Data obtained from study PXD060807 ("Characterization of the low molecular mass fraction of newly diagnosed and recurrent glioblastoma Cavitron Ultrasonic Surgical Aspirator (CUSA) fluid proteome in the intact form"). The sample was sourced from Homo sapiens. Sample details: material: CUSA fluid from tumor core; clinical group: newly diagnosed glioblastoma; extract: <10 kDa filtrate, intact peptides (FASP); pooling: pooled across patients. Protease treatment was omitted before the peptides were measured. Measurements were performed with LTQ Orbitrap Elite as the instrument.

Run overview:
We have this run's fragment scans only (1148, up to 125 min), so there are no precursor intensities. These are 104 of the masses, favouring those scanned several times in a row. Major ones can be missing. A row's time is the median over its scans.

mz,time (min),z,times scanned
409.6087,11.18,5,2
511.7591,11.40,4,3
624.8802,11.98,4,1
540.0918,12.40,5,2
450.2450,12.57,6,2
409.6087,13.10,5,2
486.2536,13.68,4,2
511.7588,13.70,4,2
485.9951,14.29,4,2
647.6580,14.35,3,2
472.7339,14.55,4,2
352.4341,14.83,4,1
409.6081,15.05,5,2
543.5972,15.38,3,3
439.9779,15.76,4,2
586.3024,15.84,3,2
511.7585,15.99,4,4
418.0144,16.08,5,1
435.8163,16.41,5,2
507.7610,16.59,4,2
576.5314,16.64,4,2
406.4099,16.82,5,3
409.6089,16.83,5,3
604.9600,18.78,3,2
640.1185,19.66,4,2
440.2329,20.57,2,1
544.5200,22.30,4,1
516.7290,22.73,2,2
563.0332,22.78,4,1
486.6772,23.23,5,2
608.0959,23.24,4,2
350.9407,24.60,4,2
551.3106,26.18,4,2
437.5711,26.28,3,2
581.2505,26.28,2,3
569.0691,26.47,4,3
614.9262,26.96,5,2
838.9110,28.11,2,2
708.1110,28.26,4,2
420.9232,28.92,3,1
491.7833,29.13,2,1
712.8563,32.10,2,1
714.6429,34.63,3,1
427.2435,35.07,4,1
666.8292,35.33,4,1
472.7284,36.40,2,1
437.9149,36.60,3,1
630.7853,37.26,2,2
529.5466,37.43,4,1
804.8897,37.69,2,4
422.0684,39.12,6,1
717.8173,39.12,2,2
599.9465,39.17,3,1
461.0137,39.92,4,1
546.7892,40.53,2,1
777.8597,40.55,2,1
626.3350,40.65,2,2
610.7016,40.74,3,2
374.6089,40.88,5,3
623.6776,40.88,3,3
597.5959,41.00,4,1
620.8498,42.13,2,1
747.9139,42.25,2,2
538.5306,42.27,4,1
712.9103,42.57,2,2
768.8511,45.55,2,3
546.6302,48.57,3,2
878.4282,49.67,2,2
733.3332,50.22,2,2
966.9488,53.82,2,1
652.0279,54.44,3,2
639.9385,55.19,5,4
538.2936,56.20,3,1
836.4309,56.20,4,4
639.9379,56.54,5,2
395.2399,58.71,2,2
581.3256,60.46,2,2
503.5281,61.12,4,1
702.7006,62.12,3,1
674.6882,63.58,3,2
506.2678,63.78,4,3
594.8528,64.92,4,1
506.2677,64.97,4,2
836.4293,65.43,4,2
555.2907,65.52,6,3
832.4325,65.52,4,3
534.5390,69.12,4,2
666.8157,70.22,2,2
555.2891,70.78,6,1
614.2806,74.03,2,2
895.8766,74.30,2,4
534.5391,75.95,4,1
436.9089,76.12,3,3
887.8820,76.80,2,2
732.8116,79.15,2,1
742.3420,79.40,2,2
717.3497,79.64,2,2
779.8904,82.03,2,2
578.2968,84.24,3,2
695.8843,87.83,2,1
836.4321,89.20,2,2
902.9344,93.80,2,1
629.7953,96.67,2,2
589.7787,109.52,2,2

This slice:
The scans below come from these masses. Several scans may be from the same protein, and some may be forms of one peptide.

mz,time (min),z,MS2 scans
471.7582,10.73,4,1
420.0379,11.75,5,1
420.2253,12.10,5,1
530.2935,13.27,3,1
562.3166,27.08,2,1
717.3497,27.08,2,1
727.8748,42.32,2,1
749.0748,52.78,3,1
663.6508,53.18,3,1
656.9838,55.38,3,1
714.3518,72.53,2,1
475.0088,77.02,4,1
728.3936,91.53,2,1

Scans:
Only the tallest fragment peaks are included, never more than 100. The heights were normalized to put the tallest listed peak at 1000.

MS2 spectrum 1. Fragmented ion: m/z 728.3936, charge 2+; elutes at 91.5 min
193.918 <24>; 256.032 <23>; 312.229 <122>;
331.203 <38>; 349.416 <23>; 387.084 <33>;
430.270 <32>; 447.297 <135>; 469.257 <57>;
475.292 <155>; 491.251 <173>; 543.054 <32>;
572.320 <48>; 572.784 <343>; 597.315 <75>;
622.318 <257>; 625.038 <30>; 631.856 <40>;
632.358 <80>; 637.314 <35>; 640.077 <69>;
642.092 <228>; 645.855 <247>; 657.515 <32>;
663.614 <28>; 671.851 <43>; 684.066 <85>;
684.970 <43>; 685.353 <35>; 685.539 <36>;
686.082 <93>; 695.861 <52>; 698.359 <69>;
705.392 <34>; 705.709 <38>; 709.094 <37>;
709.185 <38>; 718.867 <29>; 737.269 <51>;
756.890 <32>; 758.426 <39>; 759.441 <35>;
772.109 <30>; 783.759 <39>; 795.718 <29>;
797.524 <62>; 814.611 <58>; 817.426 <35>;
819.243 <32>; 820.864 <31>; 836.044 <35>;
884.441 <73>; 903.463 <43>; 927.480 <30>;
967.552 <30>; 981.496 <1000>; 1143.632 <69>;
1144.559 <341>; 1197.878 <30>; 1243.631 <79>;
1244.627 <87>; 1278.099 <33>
Best candidate: LVVYPWTQRFF (prob. 99%)
Protein: Hemoglobin subunit beta (HBB, P68871) (or a close relative)
Assignments:
312.229 → b3+
447.297 → a4+
469.257 → y3+
475.292 → b4+
491.251 → y7++
572.320 → b9++
572.784 → y8++
597.315 → y4+
622.318 → y9++
645.855 → b10++
671.851 → y10++
698.359 → y5+
758.426 → b6+
884.441 → y6+
981.496 → y7+
1143.632 → b9+
1144.559 → y8+
1243.631 → y9+
1244.627 → y9+ M+1

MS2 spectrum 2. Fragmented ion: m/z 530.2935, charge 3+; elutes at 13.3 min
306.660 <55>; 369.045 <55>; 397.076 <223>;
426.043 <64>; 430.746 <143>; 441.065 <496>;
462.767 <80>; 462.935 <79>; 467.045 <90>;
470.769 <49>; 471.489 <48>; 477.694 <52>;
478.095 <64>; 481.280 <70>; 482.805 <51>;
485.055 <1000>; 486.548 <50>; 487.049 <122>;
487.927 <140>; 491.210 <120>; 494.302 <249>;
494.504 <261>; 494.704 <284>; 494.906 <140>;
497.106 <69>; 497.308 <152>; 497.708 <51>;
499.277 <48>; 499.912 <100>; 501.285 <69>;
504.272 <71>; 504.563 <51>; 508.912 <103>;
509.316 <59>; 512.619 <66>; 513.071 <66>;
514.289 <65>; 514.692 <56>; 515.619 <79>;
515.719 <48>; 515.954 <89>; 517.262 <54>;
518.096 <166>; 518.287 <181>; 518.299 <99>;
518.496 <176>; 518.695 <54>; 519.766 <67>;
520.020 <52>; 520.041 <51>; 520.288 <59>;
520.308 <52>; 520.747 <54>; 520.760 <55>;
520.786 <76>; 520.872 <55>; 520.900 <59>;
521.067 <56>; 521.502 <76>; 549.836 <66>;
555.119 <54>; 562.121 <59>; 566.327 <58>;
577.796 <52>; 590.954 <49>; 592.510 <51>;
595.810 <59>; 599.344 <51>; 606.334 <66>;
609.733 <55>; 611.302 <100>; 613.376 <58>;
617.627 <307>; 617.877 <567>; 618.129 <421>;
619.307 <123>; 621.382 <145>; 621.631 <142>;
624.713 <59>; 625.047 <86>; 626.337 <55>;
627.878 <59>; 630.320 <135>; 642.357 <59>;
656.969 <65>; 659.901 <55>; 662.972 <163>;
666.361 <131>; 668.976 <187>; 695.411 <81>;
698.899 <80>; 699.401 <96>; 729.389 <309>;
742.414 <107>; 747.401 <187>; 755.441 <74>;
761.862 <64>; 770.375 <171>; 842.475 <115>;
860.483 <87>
Best candidate: TRPSSTVIKKPSGGSS (prob. 90%)
Protein: Heterochromatin protein 1-binding protein 3 (HP1BP3, Q5SSJ5)
Assignments:
306.660 → b6-H2O++
430.746 → y9++
491.210 → y6+
549.836 → b10++
619.307 → y7+
630.320 → b6+
666.361 → y14++
698.899 → b14++
699.401 → b14++ M+1
729.389 → b7+
742.414 → b15++
747.401 → y8+
842.475 → b8+
860.483 → y9+

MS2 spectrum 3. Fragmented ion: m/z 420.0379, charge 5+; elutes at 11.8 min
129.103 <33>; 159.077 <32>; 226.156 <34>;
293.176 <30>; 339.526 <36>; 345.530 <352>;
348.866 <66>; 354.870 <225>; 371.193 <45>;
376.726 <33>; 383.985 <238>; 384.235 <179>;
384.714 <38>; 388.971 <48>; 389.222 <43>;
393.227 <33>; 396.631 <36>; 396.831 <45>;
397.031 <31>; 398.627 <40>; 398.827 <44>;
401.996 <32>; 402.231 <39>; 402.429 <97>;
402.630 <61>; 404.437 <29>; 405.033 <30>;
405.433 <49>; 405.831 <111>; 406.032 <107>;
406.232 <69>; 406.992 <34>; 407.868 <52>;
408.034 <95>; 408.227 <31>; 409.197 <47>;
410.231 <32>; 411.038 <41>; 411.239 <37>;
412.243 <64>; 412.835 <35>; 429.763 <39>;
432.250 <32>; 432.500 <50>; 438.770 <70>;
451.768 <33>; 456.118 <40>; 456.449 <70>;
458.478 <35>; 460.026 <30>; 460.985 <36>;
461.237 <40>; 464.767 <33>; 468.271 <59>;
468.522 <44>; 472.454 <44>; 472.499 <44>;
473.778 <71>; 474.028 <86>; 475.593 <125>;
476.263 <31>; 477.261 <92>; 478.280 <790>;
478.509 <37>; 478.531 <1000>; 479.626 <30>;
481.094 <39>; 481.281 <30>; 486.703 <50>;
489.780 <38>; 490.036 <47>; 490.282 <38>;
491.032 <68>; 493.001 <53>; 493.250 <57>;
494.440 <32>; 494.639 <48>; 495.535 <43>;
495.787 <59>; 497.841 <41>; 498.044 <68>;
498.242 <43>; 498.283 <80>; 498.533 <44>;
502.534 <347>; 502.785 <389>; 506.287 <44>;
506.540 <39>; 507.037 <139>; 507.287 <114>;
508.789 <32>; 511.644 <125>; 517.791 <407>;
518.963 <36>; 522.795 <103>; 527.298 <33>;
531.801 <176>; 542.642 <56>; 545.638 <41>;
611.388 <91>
Best candidate: GETKKKFKDPNAPKRPPSA (prob. 90%)
Protein: High mobility group protein B1 (HMGB1, P09429) (or a close relative)
Assignments:
159.077 → a2+
345.530 → y10+++
354.870 → b9+++
371.193 → y4+
376.726 → y7++
412.243 → y8++
475.593 → y13+++
508.789 → y10-H2O++
517.791 → y10++
522.795 → b9-H2O++
527.298 → y5+
531.801 → b9++

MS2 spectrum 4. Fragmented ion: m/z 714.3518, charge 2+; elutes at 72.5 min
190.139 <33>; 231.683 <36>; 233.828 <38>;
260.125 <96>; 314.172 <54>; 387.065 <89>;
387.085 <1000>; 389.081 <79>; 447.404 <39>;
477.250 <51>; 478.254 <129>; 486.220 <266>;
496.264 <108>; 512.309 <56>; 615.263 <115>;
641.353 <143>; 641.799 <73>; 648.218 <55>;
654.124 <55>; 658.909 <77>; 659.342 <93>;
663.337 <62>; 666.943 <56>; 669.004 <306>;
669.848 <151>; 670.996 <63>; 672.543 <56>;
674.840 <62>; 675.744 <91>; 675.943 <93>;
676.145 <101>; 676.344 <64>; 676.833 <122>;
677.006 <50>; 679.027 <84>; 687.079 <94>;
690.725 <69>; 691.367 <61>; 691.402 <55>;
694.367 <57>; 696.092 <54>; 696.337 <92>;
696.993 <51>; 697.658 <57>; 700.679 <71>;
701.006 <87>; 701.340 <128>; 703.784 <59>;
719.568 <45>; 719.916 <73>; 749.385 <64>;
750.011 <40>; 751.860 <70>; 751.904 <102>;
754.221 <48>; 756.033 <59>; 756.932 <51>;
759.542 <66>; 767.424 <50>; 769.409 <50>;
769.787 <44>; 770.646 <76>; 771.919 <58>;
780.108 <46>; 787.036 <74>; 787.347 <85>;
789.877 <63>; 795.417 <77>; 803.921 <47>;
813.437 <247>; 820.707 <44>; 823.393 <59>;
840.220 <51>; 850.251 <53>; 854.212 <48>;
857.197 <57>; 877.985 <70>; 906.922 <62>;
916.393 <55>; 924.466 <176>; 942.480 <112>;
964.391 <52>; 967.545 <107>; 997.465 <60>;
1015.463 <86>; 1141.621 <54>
Best candidate: [+42.0106]-ATVVVEATEPEPSG (prob. 99%)
Protein: Microtubule-associated protein 1B (MAP1B, P46821)
Assignments:
260.125 → y3+
314.172 → b3+
486.220 → y5+
512.309 → b5+
615.263 → y6+
641.353 → b6+
787.347 → y8+
813.437 → b8+
916.393 → y9+
924.466 → b9-H2O+
942.480 → b9+
1015.463 → y10+

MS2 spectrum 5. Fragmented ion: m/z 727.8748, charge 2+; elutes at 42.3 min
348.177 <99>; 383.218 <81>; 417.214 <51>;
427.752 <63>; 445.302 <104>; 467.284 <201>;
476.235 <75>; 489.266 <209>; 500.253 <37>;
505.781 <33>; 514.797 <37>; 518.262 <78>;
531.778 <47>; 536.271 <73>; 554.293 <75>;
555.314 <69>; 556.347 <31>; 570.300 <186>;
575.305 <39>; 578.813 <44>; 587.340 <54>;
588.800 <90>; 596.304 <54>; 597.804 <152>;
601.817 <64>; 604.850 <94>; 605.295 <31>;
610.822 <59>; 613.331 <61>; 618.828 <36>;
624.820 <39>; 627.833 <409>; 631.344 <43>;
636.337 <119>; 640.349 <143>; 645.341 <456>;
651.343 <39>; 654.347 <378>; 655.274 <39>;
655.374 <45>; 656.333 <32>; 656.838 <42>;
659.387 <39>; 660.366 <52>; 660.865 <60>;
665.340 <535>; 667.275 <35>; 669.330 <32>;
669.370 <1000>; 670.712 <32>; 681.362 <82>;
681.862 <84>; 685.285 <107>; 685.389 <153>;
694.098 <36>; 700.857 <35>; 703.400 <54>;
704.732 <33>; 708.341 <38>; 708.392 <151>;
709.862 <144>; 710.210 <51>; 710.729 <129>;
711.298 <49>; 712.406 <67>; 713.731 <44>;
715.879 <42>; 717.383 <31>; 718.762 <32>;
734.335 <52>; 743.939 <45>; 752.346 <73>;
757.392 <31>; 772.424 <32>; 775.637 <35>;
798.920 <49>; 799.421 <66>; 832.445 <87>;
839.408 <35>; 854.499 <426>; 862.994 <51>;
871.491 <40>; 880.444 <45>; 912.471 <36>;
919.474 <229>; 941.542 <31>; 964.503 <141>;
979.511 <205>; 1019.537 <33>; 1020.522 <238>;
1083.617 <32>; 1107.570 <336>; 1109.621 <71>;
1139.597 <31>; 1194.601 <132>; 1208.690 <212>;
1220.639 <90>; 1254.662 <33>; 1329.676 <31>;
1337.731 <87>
Best candidate: YASLTSEKVQSLE (prob. 99%)
Protein: Microtubule-associated protein 1B (MAP1B, P46821)
Assignments:
348.177 → y3+
417.214 → b4-H2O+
476.235 → y4+
518.262 → b5-H2O+
536.271 → b5+
554.293 → b10++
575.305 → y5+
588.800 → b11-H2O++
597.804 → b11++
601.817 → y11-H2O++
605.295 → b6-H2O+
610.822 → y11++
645.341 → b12-H2O++
654.347 → b12++
685.389 → y6-H2O+
703.400 → y6+
734.335 → b7-H2O+
752.346 → b7+
832.445 → y7+
880.444 → b8+
919.474 → y8+
979.511 → b9+
1020.522 → y9+
1107.570 → b10+
1194.601 → b11+
1220.639 → y11+

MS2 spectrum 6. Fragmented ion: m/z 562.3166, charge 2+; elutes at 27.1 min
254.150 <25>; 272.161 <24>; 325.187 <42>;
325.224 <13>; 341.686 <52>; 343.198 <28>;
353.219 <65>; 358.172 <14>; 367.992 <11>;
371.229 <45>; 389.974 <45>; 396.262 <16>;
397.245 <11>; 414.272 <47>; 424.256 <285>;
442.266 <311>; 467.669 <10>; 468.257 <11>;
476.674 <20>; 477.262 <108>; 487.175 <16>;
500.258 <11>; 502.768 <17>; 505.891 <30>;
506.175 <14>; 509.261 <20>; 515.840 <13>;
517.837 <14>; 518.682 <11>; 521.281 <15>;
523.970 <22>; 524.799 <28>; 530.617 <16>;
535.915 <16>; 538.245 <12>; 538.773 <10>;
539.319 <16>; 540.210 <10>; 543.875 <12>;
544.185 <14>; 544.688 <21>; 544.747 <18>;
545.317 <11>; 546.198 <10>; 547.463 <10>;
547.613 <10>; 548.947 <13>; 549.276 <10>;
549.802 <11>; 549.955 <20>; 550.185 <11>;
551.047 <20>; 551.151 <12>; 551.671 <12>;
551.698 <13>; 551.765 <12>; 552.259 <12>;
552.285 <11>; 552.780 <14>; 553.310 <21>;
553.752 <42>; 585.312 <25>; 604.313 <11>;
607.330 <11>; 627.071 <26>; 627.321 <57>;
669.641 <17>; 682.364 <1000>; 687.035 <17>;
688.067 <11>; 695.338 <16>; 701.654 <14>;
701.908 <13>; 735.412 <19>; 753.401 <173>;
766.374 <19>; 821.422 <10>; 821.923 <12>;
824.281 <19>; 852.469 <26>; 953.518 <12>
Best candidate: AVTVAPPGARQG (prob. 99%)
Protein: Heterogeneous nuclear ribonucleoprotein U (HNRNPU, Q00839)
Assignments:
254.150 → b3-H2O+
272.161 → b3+
341.686 → y7++
353.219 → b4-H2O+
371.229 → b4+
414.272 → a5+
424.256 → b5-H2O+
442.266 → b5+
468.257 → y10-H2O++
477.262 → y10++
524.799 → b11++
539.319 → b6+
553.310 → precursor-H2O++
585.312 → y6+
607.330 → internal-PPGARQ
682.364 → y7+
753.401 → y8+
852.469 → y9+
953.518 → y10+

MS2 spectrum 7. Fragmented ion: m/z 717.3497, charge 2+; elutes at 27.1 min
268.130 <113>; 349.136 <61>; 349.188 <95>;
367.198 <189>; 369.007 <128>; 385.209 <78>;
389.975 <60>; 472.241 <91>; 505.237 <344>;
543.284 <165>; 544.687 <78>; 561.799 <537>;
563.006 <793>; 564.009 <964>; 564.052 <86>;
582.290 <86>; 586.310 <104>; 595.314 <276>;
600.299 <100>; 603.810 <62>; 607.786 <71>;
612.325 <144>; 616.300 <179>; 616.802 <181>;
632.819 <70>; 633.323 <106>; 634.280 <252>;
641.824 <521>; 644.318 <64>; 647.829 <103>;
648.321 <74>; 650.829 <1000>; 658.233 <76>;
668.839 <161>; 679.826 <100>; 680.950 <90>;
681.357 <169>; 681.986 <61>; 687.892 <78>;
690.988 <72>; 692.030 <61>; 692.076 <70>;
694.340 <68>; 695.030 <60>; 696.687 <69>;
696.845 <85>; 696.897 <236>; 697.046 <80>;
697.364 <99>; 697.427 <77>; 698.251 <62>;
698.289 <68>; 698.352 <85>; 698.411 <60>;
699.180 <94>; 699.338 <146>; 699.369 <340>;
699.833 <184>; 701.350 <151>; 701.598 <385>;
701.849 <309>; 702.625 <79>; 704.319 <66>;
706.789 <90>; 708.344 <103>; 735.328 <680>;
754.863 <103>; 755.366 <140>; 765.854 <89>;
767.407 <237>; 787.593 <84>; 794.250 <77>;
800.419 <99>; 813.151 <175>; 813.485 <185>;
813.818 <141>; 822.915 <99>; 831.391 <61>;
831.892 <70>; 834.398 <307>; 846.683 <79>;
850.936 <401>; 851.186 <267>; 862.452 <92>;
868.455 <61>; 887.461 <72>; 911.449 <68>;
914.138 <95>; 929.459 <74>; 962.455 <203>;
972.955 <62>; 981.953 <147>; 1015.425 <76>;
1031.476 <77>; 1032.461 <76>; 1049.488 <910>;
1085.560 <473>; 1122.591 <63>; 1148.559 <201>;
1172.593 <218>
Best candidate: SPTVSQVTERSQD (prob. 99%)
Protein: Ankyrin-1 (ANK1, P16157)
Assignments:
268.130 → b3-H2O+
349.136 → y3+
367.198 → b4-H2O+
385.209 → b4+
472.241 → b5+
505.237 → y4+
543.284 → b10++
582.290 → b6-H2O+
600.299 → b6+
616.300 → y11-H2O++
616.802 → y11-H2O++ M+1
634.280 → y5+
641.824 → b12-H2O++
650.829 → b12++
681.357 → b7-H2O+
699.369 → b7+
708.344 → precursor-H2O++
735.328 → y6+
800.419 → b8+
834.398 → y7+
911.449 → b9-H2O+
929.459 → b9+
962.455 → y8+
1031.476 → y9-H2O+
1032.461 → y9-NH3+
1049.488 → y9+
1085.560 → b10+
1148.559 → y10+
1172.593 → b11+

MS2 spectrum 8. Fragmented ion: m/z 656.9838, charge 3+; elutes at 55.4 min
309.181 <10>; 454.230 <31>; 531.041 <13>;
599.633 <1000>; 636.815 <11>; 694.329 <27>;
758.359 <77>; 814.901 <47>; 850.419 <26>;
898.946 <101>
Best candidate: GDPALQDAGDSSRKEYFI (prob. 90%)
Protein: Glycophorin-C (GYPC, P04921)
Assignments:
454.230 → b5+
599.633 → y16+++
636.815 → y11++
694.329 → y12++
758.359 → y13++
814.901 → y14++
850.419 → y15++
898.946 → y16++

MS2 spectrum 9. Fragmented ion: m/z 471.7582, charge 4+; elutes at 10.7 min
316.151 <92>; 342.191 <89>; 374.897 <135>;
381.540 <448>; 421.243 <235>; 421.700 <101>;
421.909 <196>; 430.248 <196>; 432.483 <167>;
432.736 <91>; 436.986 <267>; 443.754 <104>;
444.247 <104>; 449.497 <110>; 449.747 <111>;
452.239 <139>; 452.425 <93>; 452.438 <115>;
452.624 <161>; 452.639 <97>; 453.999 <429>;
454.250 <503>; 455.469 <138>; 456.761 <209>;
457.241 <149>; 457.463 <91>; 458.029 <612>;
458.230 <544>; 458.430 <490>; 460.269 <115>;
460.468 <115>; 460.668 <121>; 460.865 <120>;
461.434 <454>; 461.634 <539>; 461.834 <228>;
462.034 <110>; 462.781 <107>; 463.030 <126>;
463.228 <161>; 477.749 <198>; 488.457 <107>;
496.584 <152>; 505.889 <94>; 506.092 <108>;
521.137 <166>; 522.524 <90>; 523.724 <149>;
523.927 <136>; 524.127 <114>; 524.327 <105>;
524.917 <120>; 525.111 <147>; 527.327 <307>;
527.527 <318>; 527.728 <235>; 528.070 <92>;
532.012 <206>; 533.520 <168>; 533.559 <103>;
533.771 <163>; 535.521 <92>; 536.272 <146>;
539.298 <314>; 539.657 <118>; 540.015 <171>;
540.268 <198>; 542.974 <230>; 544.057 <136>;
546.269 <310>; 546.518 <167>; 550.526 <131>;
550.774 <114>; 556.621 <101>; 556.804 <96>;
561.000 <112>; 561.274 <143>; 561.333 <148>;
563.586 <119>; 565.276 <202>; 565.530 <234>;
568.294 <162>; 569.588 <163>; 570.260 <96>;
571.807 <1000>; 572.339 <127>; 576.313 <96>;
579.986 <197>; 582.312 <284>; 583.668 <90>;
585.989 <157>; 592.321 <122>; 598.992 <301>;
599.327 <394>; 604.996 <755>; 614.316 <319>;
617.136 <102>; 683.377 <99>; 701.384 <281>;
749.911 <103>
Best candidate: AGEKVEKPDTKEKKPEA (prob. 99%)
Protein: Large ribosomal subunit protein eL6 (RPL6, Q02878)
Assignments:
316.151 → y3+
342.191 → y6-H2O++
381.540 → y10+++
444.247 → y4+
453.999 → y16++++
454.250 → y16++++ M+1
456.761 → y8-H2O++
477.749 → b9++
542.974 → y14+++
571.807 → y10++
572.339 → y5+
585.989 → y15+++
592.321 → b11++
598.992 → b16+++
599.327 → b16+++ M+1
604.996 → y16+++
614.316 → b6+
683.377 → y6-H2O+
701.384 → y6+
749.911 → y13++

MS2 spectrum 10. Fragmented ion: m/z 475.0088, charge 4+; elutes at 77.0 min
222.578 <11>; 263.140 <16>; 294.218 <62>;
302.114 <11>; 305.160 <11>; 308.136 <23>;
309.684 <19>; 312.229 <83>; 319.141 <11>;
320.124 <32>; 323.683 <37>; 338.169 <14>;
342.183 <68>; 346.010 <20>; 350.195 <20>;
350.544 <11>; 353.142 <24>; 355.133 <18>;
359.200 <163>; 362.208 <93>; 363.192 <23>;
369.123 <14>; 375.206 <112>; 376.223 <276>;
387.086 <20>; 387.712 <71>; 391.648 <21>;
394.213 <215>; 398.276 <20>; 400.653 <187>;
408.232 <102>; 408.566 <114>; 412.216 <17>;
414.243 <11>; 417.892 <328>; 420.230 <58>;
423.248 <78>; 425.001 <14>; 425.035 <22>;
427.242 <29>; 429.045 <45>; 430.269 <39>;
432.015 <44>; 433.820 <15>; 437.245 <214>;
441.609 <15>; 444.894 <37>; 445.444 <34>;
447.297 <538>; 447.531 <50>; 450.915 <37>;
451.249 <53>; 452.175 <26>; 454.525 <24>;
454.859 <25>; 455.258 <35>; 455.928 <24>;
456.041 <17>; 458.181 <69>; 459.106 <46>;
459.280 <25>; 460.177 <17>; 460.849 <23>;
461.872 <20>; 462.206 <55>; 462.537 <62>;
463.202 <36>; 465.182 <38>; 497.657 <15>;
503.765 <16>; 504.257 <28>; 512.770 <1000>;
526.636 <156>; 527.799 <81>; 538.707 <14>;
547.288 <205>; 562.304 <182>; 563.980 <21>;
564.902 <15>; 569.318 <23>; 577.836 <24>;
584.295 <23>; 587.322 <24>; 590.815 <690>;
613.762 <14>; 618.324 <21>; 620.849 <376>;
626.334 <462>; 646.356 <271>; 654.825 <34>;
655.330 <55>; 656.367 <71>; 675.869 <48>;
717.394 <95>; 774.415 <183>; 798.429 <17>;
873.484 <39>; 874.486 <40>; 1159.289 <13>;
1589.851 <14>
Best candidate: DKGVFVAGYESLKKNEI (prob. 90%)
Protein: Integrator complex assembly factor WDR73 (WDR73, Q6P4I2)
Assignments:
323.683 → b6++
350.195 → b7-H2O++
359.200 → b7++
375.206 → y9+++
387.712 → b8++
394.213 → y10+++
417.892 → y11+++
450.915 → y12+++
451.249 → y12+++ M+1
547.288 → b5+
562.304 → y9++
590.815 → y10++
626.334 → y11++
646.356 → b6+
675.869 → y12++
717.394 → b7+
774.415 → b8+

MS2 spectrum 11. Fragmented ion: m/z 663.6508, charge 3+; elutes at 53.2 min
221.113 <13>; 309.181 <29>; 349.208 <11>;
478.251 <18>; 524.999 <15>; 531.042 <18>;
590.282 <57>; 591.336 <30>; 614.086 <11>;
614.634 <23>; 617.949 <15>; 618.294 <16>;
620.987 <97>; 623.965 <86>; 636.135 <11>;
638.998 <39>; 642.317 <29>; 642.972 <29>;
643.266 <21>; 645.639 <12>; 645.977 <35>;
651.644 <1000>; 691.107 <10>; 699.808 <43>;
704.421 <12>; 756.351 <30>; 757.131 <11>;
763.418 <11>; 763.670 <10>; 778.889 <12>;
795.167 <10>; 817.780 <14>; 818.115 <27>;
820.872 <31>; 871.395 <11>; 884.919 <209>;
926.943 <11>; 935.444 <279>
Best candidate: KTPEDGDYSYEIIEKTT (prob. 90%)
Protein: Microtubule-associated protein 1B (MAP1B, P46821)
Assignments:
221.113 → y2+
349.208 → y3+
478.251 → y4+
591.336 → y5+
643.266 → b11++
699.808 → b12++
704.421 → y6+
756.351 → b13++
820.872 → b14++
871.395 → y15-H2O++
884.919 → b15++
935.444 → b16++

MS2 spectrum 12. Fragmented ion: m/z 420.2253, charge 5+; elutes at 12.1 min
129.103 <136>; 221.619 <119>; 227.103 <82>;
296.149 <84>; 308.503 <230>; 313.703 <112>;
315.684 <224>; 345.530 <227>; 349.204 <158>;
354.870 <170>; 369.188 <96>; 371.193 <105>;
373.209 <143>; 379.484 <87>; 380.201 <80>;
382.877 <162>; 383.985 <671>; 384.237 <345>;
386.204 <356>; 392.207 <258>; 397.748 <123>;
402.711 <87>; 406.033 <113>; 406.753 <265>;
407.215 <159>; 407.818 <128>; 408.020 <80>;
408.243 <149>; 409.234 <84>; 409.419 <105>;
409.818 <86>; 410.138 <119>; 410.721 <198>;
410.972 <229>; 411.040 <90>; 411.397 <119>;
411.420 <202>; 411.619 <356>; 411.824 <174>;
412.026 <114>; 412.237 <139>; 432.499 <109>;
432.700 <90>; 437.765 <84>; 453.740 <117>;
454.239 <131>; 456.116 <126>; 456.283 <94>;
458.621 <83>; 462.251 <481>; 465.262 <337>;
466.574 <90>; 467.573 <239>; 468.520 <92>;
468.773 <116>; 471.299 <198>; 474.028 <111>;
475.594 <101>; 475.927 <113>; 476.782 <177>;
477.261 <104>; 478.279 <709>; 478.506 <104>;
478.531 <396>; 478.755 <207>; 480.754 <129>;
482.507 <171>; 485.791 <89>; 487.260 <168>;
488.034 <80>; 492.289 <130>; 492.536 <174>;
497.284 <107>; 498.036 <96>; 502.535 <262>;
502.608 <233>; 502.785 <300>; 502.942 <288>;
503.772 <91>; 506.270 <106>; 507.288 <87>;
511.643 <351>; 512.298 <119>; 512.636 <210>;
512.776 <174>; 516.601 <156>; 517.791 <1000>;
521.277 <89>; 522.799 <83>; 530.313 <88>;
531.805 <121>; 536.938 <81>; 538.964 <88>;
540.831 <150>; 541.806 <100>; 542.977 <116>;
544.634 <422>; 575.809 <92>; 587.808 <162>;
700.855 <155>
Best candidate: SVRKESKEETPEVTKVNH (prob. 90%)
Protein: Microtubule-associated protein 1B (MAP1B, P46821)
Assignments:
308.503 → y8+++
349.204 → y6++
369.188 → y3+
392.207 → b10+++
408.243 → b7++
453.740 → y8-NH3++
454.239 → y8-NH3++ M+1
462.251 → y8++
467.573 → b12+++
497.284 → y4+
503.772 → y9-H2O++
512.776 → y9++
587.808 → b10++
700.855 → b12++

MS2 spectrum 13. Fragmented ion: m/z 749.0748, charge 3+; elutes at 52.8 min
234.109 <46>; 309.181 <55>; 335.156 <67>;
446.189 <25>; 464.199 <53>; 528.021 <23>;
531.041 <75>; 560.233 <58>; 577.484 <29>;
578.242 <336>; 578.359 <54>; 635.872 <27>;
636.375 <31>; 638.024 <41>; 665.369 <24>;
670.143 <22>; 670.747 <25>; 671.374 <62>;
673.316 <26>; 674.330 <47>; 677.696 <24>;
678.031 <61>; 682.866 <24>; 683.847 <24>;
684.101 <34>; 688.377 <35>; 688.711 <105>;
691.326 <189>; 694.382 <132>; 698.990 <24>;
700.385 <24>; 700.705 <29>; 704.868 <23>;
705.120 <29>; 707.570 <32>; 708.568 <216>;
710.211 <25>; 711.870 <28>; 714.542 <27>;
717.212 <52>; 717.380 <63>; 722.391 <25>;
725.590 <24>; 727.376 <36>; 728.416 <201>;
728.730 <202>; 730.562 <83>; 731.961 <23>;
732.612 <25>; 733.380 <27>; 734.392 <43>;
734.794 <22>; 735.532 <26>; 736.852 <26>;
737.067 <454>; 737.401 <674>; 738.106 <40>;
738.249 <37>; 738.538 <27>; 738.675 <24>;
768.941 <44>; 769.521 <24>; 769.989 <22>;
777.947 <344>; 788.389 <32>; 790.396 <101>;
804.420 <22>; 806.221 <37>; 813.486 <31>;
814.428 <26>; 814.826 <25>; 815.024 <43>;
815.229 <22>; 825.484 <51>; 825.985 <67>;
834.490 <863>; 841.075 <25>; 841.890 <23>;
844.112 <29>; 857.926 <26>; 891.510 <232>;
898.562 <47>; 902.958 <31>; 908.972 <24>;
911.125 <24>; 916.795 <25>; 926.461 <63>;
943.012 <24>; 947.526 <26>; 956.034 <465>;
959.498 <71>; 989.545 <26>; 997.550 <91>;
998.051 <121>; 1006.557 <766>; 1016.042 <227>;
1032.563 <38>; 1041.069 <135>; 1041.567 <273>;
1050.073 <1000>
Best candidate: TLLIKTVETRDGQVINETSQ (prob. 99%)
Protein: Vimentin (VIM, P08670)
Assignments:
234.109 → y2+
335.156 → y3+
446.189 → y4-H2O+
464.199 → y4+
560.233 → y5-H2O+
578.242 → y5+
578.359 → b10++
635.872 → b11++
636.375 → b11++ M+1
673.316 → y6-H2O+
674.330 → y12++
677.696 → y18+++
691.326 → y6+
728.416 → b13++
768.941 → b14-H2O++
769.521 → b7+
777.947 → b14++
788.389 → y14++
790.396 → y7+
825.484 → b15-H2O++
825.985 → b15-H2O++ M+1
834.490 → b15++
891.510 → b16++
898.562 → b8+
902.958 → y16++
947.526 → b17-NH3++
956.034 → b17++
959.498 → y17++
997.550 → b18-H2O++
998.051 → b18-NH3++
1006.557 → b18++
1016.042 → y18++
1041.069 → b19-H2O++
1041.567 → b19-NH3++
1050.073 → b19++

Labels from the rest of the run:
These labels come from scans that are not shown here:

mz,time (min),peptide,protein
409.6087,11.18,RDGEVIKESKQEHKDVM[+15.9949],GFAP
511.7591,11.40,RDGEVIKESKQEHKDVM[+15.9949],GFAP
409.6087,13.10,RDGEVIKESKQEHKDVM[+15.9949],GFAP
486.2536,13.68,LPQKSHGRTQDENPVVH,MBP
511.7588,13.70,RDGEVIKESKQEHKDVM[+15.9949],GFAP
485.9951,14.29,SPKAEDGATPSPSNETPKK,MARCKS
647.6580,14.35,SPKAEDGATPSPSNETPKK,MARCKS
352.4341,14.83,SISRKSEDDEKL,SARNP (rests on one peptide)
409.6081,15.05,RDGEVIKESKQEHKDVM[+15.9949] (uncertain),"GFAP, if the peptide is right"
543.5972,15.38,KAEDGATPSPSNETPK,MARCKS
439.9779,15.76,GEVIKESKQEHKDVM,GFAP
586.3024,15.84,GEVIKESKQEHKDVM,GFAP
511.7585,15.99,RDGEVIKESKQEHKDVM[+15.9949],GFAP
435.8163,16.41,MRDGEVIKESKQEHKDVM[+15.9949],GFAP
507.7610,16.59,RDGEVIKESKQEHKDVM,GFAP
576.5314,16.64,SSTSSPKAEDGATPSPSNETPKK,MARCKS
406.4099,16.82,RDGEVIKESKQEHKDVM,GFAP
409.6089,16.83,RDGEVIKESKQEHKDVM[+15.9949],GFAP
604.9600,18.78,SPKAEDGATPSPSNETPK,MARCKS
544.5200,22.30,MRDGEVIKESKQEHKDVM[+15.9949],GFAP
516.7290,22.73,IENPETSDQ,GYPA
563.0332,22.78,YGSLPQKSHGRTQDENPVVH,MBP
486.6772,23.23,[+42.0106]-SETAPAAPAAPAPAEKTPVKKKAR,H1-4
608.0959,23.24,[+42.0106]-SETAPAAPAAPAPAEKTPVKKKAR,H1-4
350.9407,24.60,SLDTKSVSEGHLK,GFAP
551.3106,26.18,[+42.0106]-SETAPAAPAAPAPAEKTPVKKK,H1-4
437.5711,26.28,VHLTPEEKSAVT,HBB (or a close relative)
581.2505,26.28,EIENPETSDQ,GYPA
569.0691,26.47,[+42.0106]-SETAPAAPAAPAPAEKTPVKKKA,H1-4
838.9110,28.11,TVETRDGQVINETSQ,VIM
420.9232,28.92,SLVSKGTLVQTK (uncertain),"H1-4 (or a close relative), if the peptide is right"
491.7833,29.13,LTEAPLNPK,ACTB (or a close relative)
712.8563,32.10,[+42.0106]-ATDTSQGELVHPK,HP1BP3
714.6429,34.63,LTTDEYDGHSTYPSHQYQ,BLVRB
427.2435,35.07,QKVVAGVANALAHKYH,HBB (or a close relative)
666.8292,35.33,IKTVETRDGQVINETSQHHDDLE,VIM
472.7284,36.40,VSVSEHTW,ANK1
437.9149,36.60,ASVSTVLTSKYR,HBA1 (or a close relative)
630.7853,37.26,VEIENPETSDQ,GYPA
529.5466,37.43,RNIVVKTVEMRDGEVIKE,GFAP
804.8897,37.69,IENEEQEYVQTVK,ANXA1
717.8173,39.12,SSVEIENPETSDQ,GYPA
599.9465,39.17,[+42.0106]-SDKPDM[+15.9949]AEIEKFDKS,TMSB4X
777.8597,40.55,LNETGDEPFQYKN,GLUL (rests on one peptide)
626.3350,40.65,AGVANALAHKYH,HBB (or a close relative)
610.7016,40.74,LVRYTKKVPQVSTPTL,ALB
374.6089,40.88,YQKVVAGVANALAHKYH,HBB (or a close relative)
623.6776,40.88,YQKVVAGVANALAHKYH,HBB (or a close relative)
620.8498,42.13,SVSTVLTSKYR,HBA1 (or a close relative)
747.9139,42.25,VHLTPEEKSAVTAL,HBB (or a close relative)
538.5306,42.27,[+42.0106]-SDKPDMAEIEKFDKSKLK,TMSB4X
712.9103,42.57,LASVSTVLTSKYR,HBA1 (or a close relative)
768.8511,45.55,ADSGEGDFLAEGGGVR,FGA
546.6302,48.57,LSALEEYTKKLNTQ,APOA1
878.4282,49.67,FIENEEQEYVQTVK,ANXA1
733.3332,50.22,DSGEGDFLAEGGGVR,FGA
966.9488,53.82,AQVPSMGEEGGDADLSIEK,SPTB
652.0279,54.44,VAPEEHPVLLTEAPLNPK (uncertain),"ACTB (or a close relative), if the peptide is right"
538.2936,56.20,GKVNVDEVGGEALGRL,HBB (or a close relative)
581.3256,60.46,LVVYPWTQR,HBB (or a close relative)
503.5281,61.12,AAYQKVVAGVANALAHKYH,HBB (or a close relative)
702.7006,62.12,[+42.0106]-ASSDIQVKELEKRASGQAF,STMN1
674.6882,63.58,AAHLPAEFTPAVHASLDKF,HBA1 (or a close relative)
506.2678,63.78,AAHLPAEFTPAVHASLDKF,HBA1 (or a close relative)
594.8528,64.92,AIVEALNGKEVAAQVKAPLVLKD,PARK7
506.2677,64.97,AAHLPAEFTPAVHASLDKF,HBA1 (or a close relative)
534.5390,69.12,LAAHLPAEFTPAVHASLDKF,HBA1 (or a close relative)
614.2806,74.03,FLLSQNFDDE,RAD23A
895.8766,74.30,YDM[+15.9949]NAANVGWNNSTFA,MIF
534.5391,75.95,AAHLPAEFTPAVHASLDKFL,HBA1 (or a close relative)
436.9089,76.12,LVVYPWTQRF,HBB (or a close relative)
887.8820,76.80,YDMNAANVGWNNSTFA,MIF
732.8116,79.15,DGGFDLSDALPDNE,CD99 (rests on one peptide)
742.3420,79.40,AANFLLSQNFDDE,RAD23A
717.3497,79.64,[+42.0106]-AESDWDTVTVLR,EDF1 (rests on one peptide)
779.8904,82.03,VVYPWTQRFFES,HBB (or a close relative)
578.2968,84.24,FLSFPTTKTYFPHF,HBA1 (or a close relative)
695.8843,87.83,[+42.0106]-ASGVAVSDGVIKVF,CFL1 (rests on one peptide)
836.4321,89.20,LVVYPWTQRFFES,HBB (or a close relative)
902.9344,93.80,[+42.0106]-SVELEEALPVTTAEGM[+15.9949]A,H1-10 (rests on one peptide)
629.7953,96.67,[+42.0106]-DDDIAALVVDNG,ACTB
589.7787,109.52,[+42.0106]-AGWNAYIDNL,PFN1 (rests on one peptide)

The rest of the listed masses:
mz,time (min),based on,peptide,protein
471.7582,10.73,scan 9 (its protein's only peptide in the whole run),AGEKVEKPDTKEKKPEA,RPL6 (rests on one peptide)
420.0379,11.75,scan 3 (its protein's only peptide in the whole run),GETKKKFKDPNAPKRPPSA,HMGB1 (or a close relative) (rests on one peptide)
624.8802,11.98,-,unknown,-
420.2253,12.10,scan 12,SVRKESKEETPEVTKVNH,MAP1B
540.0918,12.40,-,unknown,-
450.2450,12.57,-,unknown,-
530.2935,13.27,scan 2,TRPSSTVIKKPSGGSS,HP1BP3
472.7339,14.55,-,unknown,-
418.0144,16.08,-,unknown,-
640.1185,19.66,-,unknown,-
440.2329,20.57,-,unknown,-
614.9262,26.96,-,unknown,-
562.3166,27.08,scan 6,AVTVAPPGARQG,HNRNPU
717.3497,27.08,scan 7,SPTVSQVTERSQD,ANK1
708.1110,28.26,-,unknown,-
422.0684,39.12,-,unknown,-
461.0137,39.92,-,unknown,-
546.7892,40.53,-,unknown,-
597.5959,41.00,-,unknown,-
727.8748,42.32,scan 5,YASLTSEKVQSLE,MAP1B
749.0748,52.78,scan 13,TLLIKTVETRDGQVINETSQ,VIM
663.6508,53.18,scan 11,KTPEDGDYSYEIIEKTT,MAP1B
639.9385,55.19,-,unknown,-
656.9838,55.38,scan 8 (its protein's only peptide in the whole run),GDPALQDAGDSSRKEYFI,GYPC (rests on one peptide)
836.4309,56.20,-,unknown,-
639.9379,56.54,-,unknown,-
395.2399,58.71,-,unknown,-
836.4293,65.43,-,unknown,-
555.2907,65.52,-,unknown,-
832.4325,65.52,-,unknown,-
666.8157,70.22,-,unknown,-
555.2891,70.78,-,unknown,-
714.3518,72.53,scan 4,[+42.0106]-ATVVVEATEPEPSG,MAP1B
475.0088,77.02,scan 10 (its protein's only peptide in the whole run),DKGVFVAGYESLKKNEI,WDR73 (rests on one peptide)
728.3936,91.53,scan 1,LVVYPWTQRFF,HBB (or a close relative)

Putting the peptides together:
- Scans 4, 5, 11 and 12: 4 peptides of Microtubule-associated protein 1B (MAP1B, P46821). These scans cover residues 2-15, 556-573, 1762-1774 and 1931-1947 of its 2468 residues.